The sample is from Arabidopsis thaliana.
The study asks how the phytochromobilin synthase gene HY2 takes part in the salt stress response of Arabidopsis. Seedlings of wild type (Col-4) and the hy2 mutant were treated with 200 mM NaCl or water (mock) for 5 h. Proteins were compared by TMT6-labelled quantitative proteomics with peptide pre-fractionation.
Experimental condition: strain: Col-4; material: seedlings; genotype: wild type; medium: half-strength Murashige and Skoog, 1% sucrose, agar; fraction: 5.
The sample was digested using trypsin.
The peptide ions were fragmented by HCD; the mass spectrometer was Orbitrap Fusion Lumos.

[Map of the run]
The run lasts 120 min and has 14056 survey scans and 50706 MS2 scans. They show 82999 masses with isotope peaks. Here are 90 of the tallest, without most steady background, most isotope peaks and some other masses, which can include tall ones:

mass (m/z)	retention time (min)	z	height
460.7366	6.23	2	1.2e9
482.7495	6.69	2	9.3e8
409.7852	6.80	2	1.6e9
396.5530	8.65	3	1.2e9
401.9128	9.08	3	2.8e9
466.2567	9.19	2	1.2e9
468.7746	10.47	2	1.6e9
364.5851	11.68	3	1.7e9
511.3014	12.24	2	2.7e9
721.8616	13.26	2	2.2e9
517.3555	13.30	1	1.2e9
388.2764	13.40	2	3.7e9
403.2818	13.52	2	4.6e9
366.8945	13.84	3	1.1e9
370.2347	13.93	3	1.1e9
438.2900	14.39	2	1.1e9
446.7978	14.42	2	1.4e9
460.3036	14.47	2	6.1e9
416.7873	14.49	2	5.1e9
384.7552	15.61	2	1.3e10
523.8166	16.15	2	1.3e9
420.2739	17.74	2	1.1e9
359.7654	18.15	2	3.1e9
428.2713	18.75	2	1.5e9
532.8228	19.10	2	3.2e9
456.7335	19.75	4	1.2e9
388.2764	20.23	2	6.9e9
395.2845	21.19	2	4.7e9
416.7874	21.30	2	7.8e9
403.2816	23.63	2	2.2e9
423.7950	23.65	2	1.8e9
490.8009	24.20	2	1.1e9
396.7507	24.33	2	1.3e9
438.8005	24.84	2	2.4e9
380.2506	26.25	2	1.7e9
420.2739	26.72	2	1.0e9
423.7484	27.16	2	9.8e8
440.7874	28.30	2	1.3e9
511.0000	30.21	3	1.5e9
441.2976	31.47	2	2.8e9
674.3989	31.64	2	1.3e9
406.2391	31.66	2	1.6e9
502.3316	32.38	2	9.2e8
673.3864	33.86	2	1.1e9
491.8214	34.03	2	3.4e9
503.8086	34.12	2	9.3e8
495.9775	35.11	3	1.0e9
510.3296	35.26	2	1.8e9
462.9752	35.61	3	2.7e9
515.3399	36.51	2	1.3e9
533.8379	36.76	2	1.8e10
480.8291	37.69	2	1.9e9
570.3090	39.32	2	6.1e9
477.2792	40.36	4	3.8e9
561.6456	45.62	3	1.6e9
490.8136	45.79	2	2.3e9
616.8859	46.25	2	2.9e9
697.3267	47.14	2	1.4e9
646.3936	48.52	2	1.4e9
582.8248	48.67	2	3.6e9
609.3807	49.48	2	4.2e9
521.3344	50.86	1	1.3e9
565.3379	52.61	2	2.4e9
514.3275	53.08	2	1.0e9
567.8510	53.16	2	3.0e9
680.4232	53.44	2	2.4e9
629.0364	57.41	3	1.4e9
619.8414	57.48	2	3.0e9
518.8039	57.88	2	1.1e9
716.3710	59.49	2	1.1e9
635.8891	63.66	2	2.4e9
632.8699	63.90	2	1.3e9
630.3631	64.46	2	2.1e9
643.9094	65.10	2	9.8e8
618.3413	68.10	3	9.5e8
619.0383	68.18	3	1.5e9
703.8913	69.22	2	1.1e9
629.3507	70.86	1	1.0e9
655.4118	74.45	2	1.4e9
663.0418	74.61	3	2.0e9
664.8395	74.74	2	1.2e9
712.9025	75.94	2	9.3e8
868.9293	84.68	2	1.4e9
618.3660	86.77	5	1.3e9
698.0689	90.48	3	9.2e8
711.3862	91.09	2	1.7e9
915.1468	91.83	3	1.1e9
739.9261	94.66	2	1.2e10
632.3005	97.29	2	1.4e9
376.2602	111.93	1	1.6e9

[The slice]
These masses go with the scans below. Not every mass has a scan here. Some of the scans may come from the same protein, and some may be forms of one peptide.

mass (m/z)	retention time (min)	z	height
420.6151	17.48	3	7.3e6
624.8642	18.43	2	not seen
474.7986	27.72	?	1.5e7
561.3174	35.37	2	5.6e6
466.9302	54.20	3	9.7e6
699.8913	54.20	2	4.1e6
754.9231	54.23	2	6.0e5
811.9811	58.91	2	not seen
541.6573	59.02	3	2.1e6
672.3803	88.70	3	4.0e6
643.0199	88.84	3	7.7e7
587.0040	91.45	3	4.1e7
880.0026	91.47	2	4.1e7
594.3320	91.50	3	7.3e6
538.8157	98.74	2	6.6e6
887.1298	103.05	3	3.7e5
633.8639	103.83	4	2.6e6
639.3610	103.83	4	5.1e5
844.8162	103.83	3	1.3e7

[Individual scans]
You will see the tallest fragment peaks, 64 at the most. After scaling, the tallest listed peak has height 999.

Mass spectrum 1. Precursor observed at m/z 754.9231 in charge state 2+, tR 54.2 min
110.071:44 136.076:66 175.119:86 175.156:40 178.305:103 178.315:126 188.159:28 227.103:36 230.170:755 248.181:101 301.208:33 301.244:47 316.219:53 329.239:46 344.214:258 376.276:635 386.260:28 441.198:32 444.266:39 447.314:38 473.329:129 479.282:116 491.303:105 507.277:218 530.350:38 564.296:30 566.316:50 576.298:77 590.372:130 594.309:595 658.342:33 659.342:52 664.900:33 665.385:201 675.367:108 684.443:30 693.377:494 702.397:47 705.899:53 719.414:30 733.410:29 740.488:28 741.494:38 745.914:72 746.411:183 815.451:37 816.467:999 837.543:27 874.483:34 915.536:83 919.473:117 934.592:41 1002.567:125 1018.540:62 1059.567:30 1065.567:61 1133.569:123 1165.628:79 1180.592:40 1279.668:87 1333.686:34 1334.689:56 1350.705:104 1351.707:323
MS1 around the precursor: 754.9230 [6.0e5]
Proposed peptide: [TMT6plex]-NYSVPEVDK[TMT6plex]
Probability: 99%
Protein: Ubiquitin-activating enzyme E1 2 (UBA2, P92974)
Labelled peaks: 816.467 y5, 230.170 whole tag, 376.276 y1, 594.309 b3, 693.377 b4, 344.214 b1, 507.277 b2, 665.385 a4, 746.411 prec-NH3++, 590.372 y3, 1002.567 y7, 1133.569 b8, 919.473 b6, 479.282 a2, 675.367 b4-H2O, 491.303 y2, 915.536 y6, 1165.628 y8, 576.298 b3-H2O, 745.914 prec-H2O++, 136.076 imm(Y), 1018.540 b7, 316.219 a1, 566.316 a3, 227.103 internal PE, 441.198 internal PEVD, 719.414 y4

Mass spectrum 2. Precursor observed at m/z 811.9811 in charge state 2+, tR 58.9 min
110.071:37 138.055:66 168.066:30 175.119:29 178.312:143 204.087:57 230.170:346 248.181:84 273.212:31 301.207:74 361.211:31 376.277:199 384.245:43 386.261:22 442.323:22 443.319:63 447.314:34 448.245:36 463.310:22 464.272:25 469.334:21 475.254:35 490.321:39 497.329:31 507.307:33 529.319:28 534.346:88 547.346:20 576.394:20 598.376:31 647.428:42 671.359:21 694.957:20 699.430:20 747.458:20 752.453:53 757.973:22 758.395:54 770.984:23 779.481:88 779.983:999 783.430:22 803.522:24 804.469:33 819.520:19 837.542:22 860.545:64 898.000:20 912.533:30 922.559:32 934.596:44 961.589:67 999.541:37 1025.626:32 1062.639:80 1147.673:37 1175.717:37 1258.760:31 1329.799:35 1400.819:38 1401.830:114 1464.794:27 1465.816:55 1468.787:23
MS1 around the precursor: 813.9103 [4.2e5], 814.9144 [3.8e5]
Proposed peptide: [TMT6plex]-AM[Oxidation]ITTGGVLSAK[TMT6plex]
Probability: 99%
Protein: LOW protein: ammonium transporter 1-like protein (AN1_LOCUS23875, A0A654G5Q7)
Labelled peaks: 779.983 prec-CH4SO++, 230.170 whole tag, 376.277 y1, 534.346 y3, 1062.639 y9, 301.207 b1, 961.589 y8, 860.545 y7, 384.245 b2-CH4SO, 647.428 y4, 1175.717 y10, 448.245 b2, 447.314 y2, 1025.626 b9-CH4SO, 273.212 a1, 497.329 b3-CH4SO, 598.376 b4-CH4SO, 1258.760 y11-CH4SO, 912.533 b8-CH4SO, 803.522 y6, 699.430 b5-CH4SO

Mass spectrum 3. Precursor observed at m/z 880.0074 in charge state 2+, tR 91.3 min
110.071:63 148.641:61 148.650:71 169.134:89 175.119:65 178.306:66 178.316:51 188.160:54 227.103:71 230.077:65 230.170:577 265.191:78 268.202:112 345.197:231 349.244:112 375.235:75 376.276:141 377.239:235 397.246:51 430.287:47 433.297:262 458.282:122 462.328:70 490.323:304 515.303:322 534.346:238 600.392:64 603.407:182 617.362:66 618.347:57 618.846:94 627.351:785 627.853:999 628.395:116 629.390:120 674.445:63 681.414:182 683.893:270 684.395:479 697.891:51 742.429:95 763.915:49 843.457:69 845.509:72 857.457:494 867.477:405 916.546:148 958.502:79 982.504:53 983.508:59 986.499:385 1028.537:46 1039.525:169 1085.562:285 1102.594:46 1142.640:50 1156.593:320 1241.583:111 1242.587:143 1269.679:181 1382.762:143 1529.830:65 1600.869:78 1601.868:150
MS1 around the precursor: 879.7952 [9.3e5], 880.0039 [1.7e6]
Proposed peptide: [TMT6plex]-FLIAGGGAPEIELSR
Probability: 90%
Protein: T-complex protein 1 subunit delta (CCT4, Q9LV21)
Labelled peaks: 230.170 whole tag, 1156.593 y12, 490.323 b2, 1085.562 y11, 377.239 b1, 603.407 b3, 1269.679 y13, 916.546 b8, 1382.762 y14, 349.244 a1, 375.235 y3, 845.509 b7, 462.328 a2, 843.457 y7, 617.362 y5, 175.119 y1, 674.445 b4, 1142.640 b10, 1028.537 y10

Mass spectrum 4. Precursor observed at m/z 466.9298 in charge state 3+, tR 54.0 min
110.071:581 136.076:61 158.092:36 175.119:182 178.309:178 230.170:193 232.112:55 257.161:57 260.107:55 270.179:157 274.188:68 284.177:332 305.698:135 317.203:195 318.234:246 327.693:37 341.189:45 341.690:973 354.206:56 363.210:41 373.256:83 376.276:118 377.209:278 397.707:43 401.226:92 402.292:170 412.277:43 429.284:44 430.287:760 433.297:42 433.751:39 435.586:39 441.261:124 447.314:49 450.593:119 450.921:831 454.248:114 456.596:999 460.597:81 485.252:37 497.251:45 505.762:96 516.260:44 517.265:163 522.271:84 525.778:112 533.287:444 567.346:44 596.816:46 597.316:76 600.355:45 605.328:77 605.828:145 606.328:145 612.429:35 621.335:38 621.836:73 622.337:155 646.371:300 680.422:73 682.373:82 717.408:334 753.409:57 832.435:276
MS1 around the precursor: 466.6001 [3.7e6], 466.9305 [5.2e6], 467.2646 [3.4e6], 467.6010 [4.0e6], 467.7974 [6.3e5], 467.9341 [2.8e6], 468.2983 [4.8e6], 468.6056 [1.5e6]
Proposed peptide: [TMT6plex]-SLHDALC[Carbamidomethyl]VVR
Probability: 99%
Protein: T-complex protein 1 subunit delta (CCT4, Q9LV21)
Labelled peaks: 341.690 b4++, 430.287 b2, 110.071 imm(H), 533.287 y4, 717.408 y6, 284.177 b3++, 646.371 y5, 377.209 b5++, 832.435 y7, 317.203 b1, 230.170 whole tag, 175.119 y1, 402.292 a2, 373.256 y3, 682.373 b4, 274.188 y2, 257.161 y2-NH3, 753.409 b5, 260.107 internal C[Carbamidomethyl]V, 232.112 internal C[Carbamidomethyl]V-CO, 516.260 y4-NH3, 567.346 b3, 412.277 b2-H2O, 433.751 b6++, 485.252 y8++, 158.092 y1-NH3

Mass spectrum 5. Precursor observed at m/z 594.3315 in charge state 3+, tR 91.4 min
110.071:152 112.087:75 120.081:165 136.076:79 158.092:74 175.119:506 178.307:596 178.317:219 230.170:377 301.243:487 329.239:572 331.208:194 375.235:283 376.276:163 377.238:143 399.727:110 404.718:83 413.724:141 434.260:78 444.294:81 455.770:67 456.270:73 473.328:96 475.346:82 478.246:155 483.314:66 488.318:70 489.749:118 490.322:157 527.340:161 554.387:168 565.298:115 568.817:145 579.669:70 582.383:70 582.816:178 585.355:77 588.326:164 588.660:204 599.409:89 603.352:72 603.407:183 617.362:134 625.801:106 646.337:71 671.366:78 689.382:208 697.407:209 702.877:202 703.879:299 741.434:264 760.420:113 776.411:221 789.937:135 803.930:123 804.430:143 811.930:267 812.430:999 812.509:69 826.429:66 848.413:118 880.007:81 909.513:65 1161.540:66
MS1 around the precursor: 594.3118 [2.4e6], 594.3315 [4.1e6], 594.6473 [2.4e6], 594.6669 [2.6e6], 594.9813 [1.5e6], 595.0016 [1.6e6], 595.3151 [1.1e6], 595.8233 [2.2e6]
Proposed peptide: [TMT6plex]-FLIAGGGAPEIELSR with a sodium ion in place of a proton (+21.982 Da); the site is not settled
Probability: 40%
Other contenders: other, probability 60%
Protein: T-complex protein 1 subunit delta (CCT4, Q9LV21), if the peptide is right
Labelled peaks: 175.119 y1, 230.170 whole tag, 375.235 y3, 588.660 prec-NH3+++, 702.877 y14++, 603.407 b3, 120.081 imm(F), 588.326 prec-H2O+++, 490.322 b2, 377.238 b1, 617.362 y5, 848.413 y7-NH3, 112.087 imm(R-NH3), 158.092 y1-NH3, 646.337 y13++, 1161.540 y12-NH3

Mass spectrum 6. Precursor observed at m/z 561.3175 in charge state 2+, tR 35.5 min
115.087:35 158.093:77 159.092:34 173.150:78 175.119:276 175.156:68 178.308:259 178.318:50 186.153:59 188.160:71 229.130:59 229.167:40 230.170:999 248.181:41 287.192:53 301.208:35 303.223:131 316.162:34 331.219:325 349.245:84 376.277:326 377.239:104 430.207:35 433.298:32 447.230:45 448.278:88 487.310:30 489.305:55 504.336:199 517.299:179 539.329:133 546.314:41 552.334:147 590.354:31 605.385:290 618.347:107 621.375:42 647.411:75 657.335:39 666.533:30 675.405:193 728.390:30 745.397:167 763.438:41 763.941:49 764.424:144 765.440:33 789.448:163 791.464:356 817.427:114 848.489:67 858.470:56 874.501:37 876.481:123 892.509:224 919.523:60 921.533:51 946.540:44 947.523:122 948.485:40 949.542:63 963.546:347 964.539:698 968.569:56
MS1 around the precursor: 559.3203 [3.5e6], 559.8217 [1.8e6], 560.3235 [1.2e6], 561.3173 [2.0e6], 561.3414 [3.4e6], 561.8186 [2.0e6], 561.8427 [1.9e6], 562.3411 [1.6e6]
Proposed peptide: [TMT6plex]-FANINSAR
Probability: 99%
Protein: T-complex protein 1 subunit delta (CCT4, Q9LV21)
Labelled peaks: 230.170 whole tag, 175.119 y1, 675.405 b4, 745.397 y7, 789.448 b5, 876.481 b6, 947.523 b7, 377.239 b1, 448.278 b2, 349.245 a1, 158.093 y1-NH3, 647.411 a4, 848.489 a6, 919.523 a7, 229.130 y2-NH3, 858.470 b6-H2O, 447.230 y4, 657.335 y6-NH3, 430.207 y4-NH3, 316.162 y3-NH3

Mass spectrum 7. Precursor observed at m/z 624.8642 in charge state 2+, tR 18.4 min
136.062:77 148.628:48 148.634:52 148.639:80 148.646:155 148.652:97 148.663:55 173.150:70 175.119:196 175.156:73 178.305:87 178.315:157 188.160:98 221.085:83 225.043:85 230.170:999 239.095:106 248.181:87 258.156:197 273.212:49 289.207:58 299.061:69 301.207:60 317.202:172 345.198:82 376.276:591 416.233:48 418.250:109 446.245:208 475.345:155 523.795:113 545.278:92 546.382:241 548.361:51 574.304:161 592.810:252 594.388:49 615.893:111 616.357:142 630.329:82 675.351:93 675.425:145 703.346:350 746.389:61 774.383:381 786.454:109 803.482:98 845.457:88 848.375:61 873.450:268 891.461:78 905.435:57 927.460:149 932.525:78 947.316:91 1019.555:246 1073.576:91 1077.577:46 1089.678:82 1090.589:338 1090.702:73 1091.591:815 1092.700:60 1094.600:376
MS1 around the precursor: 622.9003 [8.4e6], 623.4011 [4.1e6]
Proposed peptide: [TMT6plex]-SEQEAVK[TMT6plex]
Probability: 99%
Protein: hypothetical protein (AT9943_LOCUS18021, A0A7G2F779)
Labelled peaks: 230.170 whole tag, 376.276 y1, 774.383 b5, 703.346 b4, 873.450 b6, 546.382 y3, 446.245 b2, 317.202 b1, 574.304 b3, 475.345 y2, 675.425 y4, 616.357 prec-NH3++, 786.454 y5-NH3, 418.250 a2, 803.482 y5, 675.351 a4, 845.457 a6, 932.525 y6, 746.389 a5, 289.207 a1

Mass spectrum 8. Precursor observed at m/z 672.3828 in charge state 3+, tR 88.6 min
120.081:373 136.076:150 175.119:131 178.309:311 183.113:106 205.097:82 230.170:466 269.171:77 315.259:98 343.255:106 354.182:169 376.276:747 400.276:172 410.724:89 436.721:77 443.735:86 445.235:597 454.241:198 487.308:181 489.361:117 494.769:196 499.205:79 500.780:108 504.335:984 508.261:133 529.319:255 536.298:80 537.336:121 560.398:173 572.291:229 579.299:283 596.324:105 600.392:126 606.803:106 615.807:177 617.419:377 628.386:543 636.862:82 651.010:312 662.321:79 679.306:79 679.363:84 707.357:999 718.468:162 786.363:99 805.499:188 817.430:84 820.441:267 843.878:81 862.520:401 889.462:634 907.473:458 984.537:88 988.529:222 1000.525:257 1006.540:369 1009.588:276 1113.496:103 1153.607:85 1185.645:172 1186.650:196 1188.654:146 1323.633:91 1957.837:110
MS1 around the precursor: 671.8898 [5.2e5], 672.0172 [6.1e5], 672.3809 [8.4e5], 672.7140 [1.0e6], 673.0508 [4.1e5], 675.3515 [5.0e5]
Proposed peptide: [TMT6plex]-YDAQISVFGSTLQK[TMT6plex]
Probability: 99%
Protein: Ubiquitin-activating enzyme E1 2 (UBA2, P92974)
Labelled peaks: 707.357 b4, 504.335 y2, 376.276 y1, 889.462 b6-H2O, 230.170 whole tag, 907.473 b6, 862.520 y6, 617.419 y3, 120.081 imm(F), 1006.540 b7, 579.299 b3, 1009.588 y7, 820.441 b5, 988.529 b7-H2O, 805.499 y5, 487.308 y2-NH3, 718.468 y4, 136.076 imm(Y), 508.261 b2, 600.392 y3-NH3, 1153.607 b8, 679.363 a4, 205.097 internal FG

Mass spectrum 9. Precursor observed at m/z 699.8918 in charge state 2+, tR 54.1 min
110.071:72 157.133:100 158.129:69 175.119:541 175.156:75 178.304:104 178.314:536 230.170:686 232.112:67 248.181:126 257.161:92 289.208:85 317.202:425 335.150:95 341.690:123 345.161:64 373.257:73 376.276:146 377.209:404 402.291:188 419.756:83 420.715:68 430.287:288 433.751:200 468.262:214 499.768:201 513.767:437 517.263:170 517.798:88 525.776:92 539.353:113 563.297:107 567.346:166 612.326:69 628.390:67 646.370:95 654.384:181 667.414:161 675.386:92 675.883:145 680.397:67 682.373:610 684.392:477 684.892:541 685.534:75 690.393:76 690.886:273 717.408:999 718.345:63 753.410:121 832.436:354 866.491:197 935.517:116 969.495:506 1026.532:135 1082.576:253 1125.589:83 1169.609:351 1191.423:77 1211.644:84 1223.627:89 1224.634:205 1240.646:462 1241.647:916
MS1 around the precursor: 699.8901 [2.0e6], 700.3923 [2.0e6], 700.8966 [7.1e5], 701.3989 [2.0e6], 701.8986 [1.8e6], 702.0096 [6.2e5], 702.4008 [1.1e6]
The same neutral mass as scan 4, in a different charge state and at about the same time. The peaks in common include scan 4's b5, b5++, b6++, y1, y3, y5, y6 and y7.
Proposed peptide: [TMT6plex]-SLHDALC[Carbamidomethyl]VVR
Probability: 99%
Protein: T-complex protein 1 subunit delta (CCT4, Q9LV21)
Labelled peaks: 717.408 y6, 230.170 whole tag, 682.373 b4, 175.119 y1, 969.495 y8, 513.767 b7++, 317.202 b1, 377.209 b5++, 832.436 y7, 430.287 b2, 690.886 prec-H2O++, 1082.576 y9, 433.751 b6++, 866.491 b6, 402.291 a2, 567.346 b3, 1026.532 b7, 753.410 b5, 539.353 a3, 563.297 b8++, 646.370 y5, 257.161 y2-NH3, 289.208 a1, 1125.589 b8, 373.257 y3, 110.071 imm(H), 345.161 internal ALC[Carbamidomethyl]

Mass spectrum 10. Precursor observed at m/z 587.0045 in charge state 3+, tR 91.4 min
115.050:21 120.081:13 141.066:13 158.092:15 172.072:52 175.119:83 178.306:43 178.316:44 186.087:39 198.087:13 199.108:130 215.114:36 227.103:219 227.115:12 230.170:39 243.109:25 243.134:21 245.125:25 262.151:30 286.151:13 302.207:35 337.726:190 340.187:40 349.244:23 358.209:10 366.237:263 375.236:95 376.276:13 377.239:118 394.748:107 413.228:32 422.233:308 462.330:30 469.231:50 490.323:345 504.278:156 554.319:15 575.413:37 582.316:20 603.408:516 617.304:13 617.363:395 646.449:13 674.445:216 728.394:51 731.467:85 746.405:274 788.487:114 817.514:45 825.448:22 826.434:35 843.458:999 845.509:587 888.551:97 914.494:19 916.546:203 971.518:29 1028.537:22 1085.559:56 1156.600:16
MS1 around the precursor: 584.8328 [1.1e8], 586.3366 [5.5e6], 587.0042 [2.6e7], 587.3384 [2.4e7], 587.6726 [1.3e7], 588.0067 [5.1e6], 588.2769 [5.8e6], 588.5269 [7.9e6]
Same neutral mass as scan 3, at another charge and at about the same time. Shared peaks include scan 3's b8, y1, y3, y5, y7, y10, y11 and y12.
Proposed peptide: [TMT6plex]-FLIAGGGAPEIELSR
Probability: 99%
Protein: T-complex protein 1 subunit delta (CCT4, Q9LV21)
Labelled peaks: 843.458 y7, 845.509 b7, 603.408 b3, 617.363 y5, 490.323 b2, 422.233 y7++, 746.405 y6, 227.103 internal PE, 674.445 b4, 916.546 b8, 504.278 y4, 199.108 internal PE-CO, 377.239 b1, 788.487 b6, 888.551 a8, 375.236 y3, 731.467 b5, 175.119 y1, 1085.559 y11, 172.072 internal GGG, 728.394 y6-H2O, 469.231 internal PEIE, 817.514 a7, 340.187 internal PEI, 186.087 internal AGG, 230.170 whole tag, 575.413 a3, 826.434 y7-NH3, 413.228 y7-H2O++, 462.330 a2, 262.151 y2, 971.518 y9, 245.125 y2-NH3, 243.109 internal AGGG, 349.244 a1, 1028.537 y10, 825.448 y7-H2O, 243.134 internal EI, 115.050 internal GG, 582.316 internal PEIEL, 914.494 y8, 1156.600 y12, 158.092 y1-NH3, 120.081 imm(F), 646.449 a4, 358.209 y3-NH3

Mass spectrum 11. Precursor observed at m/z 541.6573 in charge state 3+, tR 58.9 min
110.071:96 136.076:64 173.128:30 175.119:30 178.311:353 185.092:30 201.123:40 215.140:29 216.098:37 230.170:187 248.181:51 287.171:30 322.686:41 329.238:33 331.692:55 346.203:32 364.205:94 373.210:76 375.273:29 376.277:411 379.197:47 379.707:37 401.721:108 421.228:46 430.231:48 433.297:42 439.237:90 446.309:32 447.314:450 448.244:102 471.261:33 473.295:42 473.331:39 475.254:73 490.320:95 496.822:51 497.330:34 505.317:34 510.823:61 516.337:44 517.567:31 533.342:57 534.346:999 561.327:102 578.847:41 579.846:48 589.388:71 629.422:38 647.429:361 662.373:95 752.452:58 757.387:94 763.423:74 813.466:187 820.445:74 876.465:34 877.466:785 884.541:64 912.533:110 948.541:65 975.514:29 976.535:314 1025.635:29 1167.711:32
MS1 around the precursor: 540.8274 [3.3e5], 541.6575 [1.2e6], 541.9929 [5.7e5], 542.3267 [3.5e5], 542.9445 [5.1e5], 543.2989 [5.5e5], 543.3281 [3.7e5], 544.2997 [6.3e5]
Same neutral mass as scan 2, in a different charge state and at about the same time. Shared peaks include scan 2's b2, y1, y2, y3 and y4.
Proposed peptide: [TMT6plex]-AM[Oxidation]ITTGGVLSAK[TMT6plex]
Probability: 99%
Protein: LOW protein: ammonium transporter 1-like protein (AN1_LOCUS23875, A0A654G5Q7)
Labelled peaks: 534.346 y3, 877.466 b7, 447.314 y2, 376.277 y1, 647.429 y4, 976.535 b8, 813.466 b7-CH4SO, 230.170 whole tag, 912.533 b8-CH4SO, 448.244 b2, 561.327 b3, 662.373 b4, 373.210 internal ITTG, 763.423 b5, 820.445 b6, 948.541 a8, 430.231 b2-H2O, 579.846 y10-NH3++, 516.337 y3-H2O, 201.123 internal LS, 629.422 y4-H2O, 216.098 internal TGG, 497.330 b3-CH4SO, 173.128 internal LS-CO, 215.140 internal IT

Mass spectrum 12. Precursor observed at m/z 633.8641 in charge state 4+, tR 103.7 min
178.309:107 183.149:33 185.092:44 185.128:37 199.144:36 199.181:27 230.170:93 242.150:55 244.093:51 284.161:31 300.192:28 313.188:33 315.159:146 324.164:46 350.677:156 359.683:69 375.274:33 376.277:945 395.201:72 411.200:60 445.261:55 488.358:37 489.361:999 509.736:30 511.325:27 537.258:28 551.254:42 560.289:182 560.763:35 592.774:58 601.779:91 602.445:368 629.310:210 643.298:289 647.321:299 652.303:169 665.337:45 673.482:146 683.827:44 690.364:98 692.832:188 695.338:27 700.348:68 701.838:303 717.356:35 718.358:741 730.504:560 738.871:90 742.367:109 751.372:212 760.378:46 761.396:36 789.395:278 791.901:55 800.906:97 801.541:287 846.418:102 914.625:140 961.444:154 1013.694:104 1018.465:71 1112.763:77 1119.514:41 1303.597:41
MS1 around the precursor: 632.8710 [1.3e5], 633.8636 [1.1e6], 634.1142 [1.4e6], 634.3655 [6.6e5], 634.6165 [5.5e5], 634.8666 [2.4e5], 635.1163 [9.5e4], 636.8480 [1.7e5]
Proposed peptide: [TMT6plex]-SQDSAAGDGTTTVVVIAGALLK[TMT6plex]
Probability: 99%
Protein: T-complex protein 1 subunit delta (CCT4, Q9LV21)
Labelled peaks: 489.361 y2, 376.277 y1, 718.358 b5, 730.504 y5, 602.445 y3, 647.321 b4, 801.541 y6, 789.395 b6, 629.310 b4-H2O, 560.289 b3, 961.444 b8, 673.482 y4, 914.625 y7, 1013.694 y8, 846.418 b7, 690.364 a5, 230.170 whole tag, 1112.763 y9, 1018.465 b9, 700.348 b5-H2O, 242.150 internal IAG, 445.261 b2, 244.093 internal QD, 1119.514 b10, 1303.597 b12-H2O, 185.128 internal IA, 761.396 a6, 199.144 internal VV, 313.188 internal IAGA, 300.192 internal TVV

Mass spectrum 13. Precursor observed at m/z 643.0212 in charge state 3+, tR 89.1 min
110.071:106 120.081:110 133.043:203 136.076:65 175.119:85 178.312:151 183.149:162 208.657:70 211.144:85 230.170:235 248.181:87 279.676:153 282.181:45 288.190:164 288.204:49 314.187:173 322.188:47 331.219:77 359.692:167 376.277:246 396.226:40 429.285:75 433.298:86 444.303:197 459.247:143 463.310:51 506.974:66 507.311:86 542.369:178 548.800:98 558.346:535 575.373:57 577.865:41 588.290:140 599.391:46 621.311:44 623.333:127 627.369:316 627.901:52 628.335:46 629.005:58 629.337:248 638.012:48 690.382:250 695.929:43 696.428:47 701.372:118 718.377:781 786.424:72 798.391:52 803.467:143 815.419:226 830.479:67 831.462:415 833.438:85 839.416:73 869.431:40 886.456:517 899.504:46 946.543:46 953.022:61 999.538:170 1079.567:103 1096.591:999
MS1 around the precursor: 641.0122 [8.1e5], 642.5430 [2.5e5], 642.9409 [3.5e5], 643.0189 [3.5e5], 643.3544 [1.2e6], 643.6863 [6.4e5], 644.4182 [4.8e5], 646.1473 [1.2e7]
Proposed peptide: [TMT6plex]-TLNC[Carbamidomethyl]LPIANIEHFR
Probability: 99%
Protein: T-complex protein 1 subunit delta (CCT4, Q9LV21)
Labelled peaks: 1096.591 y9, 718.377 b4, 558.346 b3, 886.456 y7, 831.462 b5, 690.382 a4, 230.170 whole tag, 815.419 y6, 133.043 imm(C(cam)), 444.303 b2, 999.538 y8, 183.149 internal LP-CO, 803.467 a5, 459.247 y3, 588.290 y4, 701.372 y5, 120.081 imm(F), 110.071 imm(H), 1079.567 y9-NH3, 548.800 y9++, 175.119 y1, 211.144 internal LP, 331.219 b1, 798.391 y6-NH3, 322.188 y2, 282.181 internal PIA, 869.431 y7-NH3, 396.226 internal PIAN

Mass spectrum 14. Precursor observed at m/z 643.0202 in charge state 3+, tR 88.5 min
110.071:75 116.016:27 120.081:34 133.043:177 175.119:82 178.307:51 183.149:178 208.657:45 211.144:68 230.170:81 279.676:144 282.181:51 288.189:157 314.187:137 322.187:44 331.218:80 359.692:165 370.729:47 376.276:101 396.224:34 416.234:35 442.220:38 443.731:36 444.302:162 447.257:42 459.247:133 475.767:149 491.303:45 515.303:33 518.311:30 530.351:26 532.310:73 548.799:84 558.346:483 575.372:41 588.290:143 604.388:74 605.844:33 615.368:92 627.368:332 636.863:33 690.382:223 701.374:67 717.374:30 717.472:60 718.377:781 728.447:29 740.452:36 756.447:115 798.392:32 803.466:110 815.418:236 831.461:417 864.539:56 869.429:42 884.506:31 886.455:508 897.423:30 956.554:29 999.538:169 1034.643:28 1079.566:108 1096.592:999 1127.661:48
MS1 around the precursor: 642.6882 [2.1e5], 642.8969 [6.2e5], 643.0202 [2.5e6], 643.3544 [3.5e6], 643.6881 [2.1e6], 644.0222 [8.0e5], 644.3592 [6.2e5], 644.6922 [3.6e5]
The same precursor as scan 13. Recurring here: that scan's y3, y4, y5, y6, y7, y8, y9 and y9++.
Proposed peptide: [TMT6plex]-TLNC[Carbamidomethyl]LPIANIEHFR
Probability: 99%
Protein: T-complex protein 1 subunit delta (CCT4, Q9LV21)
Labelled peaks: 1096.592 y9, 718.377 b4, 886.455 y7, 558.346 b3, 831.461 b5, 815.418 y6, 690.382 a4, 183.149 internal LP-CO, 133.043 imm(C(cam)), 999.538 y8, 444.302 b2, 588.290 y4, 459.247 y3, 803.466 a5, 1079.566 y9-NH3, 548.799 y9++, 175.119 y1, 230.170 whole tag, 331.218 b1, 110.071 imm(H), 211.144 internal LP, 701.374 y5, 282.181 internal PIA, 322.187 y2, 869.429 y7-NH3, 442.220 y3-NH3, 443.731 y7++, 120.081 imm(F), 396.224 internal PIAN, 798.392 y6-NH3, 530.351 a3

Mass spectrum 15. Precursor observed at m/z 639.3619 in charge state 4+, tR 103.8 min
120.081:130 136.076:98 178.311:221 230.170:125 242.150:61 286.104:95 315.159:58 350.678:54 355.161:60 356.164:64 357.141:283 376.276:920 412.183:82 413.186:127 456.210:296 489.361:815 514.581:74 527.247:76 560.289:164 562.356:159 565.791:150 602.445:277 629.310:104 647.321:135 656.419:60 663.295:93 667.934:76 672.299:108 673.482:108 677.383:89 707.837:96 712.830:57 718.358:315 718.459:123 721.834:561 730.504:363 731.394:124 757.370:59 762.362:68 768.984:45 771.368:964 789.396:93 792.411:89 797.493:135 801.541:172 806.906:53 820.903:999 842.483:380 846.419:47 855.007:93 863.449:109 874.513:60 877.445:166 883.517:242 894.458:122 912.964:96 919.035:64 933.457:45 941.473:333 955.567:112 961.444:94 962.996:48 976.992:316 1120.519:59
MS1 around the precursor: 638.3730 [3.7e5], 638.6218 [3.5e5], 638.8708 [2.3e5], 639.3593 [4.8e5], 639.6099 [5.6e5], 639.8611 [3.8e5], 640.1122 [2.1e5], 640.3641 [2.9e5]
Proposed peptide: not identified

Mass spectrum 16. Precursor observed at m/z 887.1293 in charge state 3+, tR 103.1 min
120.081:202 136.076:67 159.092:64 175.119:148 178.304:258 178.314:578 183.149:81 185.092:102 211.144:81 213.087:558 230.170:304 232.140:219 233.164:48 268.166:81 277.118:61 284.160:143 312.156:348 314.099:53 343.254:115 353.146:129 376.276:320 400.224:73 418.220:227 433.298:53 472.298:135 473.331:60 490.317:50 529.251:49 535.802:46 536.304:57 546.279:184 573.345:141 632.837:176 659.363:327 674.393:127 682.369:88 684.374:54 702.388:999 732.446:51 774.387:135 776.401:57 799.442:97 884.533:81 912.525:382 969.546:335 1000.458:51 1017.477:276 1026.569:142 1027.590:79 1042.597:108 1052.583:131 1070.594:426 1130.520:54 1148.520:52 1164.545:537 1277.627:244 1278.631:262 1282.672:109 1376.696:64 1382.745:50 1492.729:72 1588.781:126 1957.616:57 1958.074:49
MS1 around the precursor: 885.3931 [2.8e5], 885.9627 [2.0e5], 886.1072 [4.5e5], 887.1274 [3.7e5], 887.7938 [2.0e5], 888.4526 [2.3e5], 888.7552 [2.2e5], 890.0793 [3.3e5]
Proposed peptide: [TMT6plex]-LETEPLGTPDVLFENDIQWGR isolated at M+1
Probability: 99%
Protein: hypothetical protein (AT9943_LOCUS18021, A0A7G2F779)
Labelled peaks: 702.388 b4, 213.087 internal PD, 1164.545 y9, 1070.594 b8, 912.525 b6, 312.156 internal PDV, 969.546 b7, 659.363 y5, 230.170 whole tag, 1017.477 y8, 1278.631 y10 iso1, 1277.627 y10, 418.220 y3, 232.140 y2, 120.081 imm(F), 546.279 y4, 175.119 y1, 573.345 b3, 472.298 b2, 774.387 y6, 1052.583 b8-H2O, 674.393 a4, 1588.781 y13, 343.254 b1, 1282.672 b10, 1042.597 a8, 185.092 internal PD-CO, 799.442 b5, 268.166 internal PLG, 183.149 internal PL-CO, 211.144 internal PL, 884.533 a6, 159.092 imm(W), 1376.696 y11, 277.118 internal FE, 684.374 b4-H2O, 1000.458 y8-NH3, 529.251 y4-NH3

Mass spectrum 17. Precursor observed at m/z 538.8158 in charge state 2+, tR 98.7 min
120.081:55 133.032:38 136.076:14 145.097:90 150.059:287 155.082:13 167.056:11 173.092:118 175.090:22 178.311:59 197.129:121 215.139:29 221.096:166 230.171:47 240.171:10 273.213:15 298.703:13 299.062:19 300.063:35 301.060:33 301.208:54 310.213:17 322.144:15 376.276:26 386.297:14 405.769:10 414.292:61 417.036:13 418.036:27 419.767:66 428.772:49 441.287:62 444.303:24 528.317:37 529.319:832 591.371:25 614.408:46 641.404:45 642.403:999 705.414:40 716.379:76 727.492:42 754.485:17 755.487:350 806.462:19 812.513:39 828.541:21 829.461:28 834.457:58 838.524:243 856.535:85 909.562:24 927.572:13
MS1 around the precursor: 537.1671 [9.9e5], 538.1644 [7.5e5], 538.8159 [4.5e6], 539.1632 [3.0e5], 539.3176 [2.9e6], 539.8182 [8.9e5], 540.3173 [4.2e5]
Proposed peptide: [TMT6plex]-AIDILTAM
Probability: 99%
Protein: T-complex protein 1 subunit delta (CCT4, Q9LV21)
Labelled peaks: 642.403 b4, 529.319 b3, 755.487 b5, 150.059 y1, 838.524 b6-H2O, 221.096 y2, 197.129 internal LT-H2O, 173.092 internal TA, 145.097 internal TA-CO, 856.535 b6, 414.292 b2, 301.208 b1, 230.171 whole tag, 614.408 a4, 727.492 a5, 215.139 internal LT, 909.562 b7-H2O, 828.541 a6, 322.144 y3, 273.213 a1, 386.297 a2, 927.572 b7, 155.082 internal TA-H2O

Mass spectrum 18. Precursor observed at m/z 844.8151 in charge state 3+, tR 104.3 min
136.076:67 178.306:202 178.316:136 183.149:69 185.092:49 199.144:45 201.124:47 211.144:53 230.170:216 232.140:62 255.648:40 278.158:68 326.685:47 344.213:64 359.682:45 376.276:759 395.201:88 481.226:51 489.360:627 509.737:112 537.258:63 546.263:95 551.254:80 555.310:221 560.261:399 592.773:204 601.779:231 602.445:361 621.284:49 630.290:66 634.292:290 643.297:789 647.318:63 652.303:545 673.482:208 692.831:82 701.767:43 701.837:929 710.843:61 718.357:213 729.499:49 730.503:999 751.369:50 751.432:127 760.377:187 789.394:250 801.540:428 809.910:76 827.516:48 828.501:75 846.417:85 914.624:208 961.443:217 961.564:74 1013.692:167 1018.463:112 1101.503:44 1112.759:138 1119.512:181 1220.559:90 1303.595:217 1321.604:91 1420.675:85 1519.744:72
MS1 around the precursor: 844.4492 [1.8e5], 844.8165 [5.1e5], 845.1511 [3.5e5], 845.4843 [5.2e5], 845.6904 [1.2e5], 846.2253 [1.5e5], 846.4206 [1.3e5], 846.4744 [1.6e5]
Same neutral mass as scan 12, in a different charge state. The peaks in common include scan 12's y2, y3, y4, y5, y6, y7, y8 and y9.
Proposed peptide: [TMT6plex]-SQDSAAGDGTTTVVVIAGALLK[TMT6plex]
Probability: 99%
Protein: T-complex protein 1 subunit delta (CCT4, Q9LV21)
Labelled peaks: 730.503 y5, 376.276 y1, 489.360 y2, 801.540 y6, 602.445 y3, 789.394 b6, 961.443 b8, 1303.595 b12-H2O, 230.170 whole tag, 718.357 b5, 673.482 y4, 914.624 y7, 1119.512 b10, 1013.692 y8, 1112.759 y9, 1018.463 b9, 1321.604 b12, 1220.559 b11, 846.417 b7, 1420.675 b13, 1519.744 b14, 630.290 b4-NH3, 647.318 b4, 201.124 internal TV, 199.144 internal VV, 1101.503 b10-H2O

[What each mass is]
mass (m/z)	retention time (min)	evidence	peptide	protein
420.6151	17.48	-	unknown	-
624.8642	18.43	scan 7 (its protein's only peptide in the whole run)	[TMT6plex]-SEQEAVK[TMT6plex]	hypothetical protein (A0A7G2F779) (rests on one peptide)
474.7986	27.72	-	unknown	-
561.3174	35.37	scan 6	[TMT6plex]-FANINSAR	CCT4
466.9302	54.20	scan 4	[TMT6plex]-SLHDALC[Carbamidomethyl]VVR	CCT4
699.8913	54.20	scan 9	[TMT6plex]-SLHDALC[Carbamidomethyl]VVR	CCT4
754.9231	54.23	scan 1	[TMT6plex]-NYSVPEVDK[TMT6plex]	UBA2
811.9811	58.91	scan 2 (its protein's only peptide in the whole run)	[TMT6plex]-AM[Oxidation]ITTGGVLSAK[TMT6plex]	LOW protein: ammonium transporter 1-like protein (A0A654G5Q7) (rests on one peptide)
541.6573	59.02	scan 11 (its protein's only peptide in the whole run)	[TMT6plex]-AM[Oxidation]ITTGGVLSAK[TMT6plex]	LOW protein: ammonium transporter 1-like protein (A0A654G5Q7) (rests on one peptide)
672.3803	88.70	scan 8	[TMT6plex]-YDAQISVFGSTLQK[TMT6plex]	UBA2
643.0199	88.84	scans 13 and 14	[TMT6plex]-TLNC[Carbamidomethyl]LPIANIEHFR	CCT4
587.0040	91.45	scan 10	[TMT6plex]-FLIAGGGAPEIELSR	CCT4
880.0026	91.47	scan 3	[TMT6plex]-FLIAGGGAPEIELSR	CCT4
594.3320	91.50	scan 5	[TMT6plex]-FLIAGGGAPEIELSR with a sodium ion in place of a proton (+21.982 Da) (unlocalised) (only a guess)	CCT4, if the peptide is right
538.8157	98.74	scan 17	[TMT6plex]-AIDILTAM	CCT4
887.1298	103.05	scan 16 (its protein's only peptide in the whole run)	[TMT6plex]-LETEPLGTPDVLFENDIQWGR isolated at M+1	hypothetical protein (A0A7G2F779) (rests on one peptide)
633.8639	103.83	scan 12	[TMT6plex]-SQDSAAGDGTTTVVVIAGALLK[TMT6plex]	CCT4
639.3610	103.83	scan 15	unknown	-
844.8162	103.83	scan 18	[TMT6plex]-SQDSAAGDGTTTVVVIAGALLK[TMT6plex]	CCT4

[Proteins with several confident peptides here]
- Scans 1 and 8: 2 peptides of Ubiquitin-activating enzyme E1 2 (UBA2, P92974). These scans cover residues 472-485 and 900-908 of its 1077 residues.
- Scans 3, 4, 6, 9, 10, 12, 13, 14, 17 and 18: 6 peptides of T-complex protein 1 subunit delta (CCT4, Q9LV21). These scans cover residues 31-38, 93-114, 140-147, 337-350, 401-410 and 417-431 of its 536 residues. Scan 5 may belong here too.
- Scans 7 and 16: 2 peptides of hypothetical protein (AT9943_LOCUS18021, A0A7G2F779). These scans cover residues 334-340 and 357-377 of its 390 residues.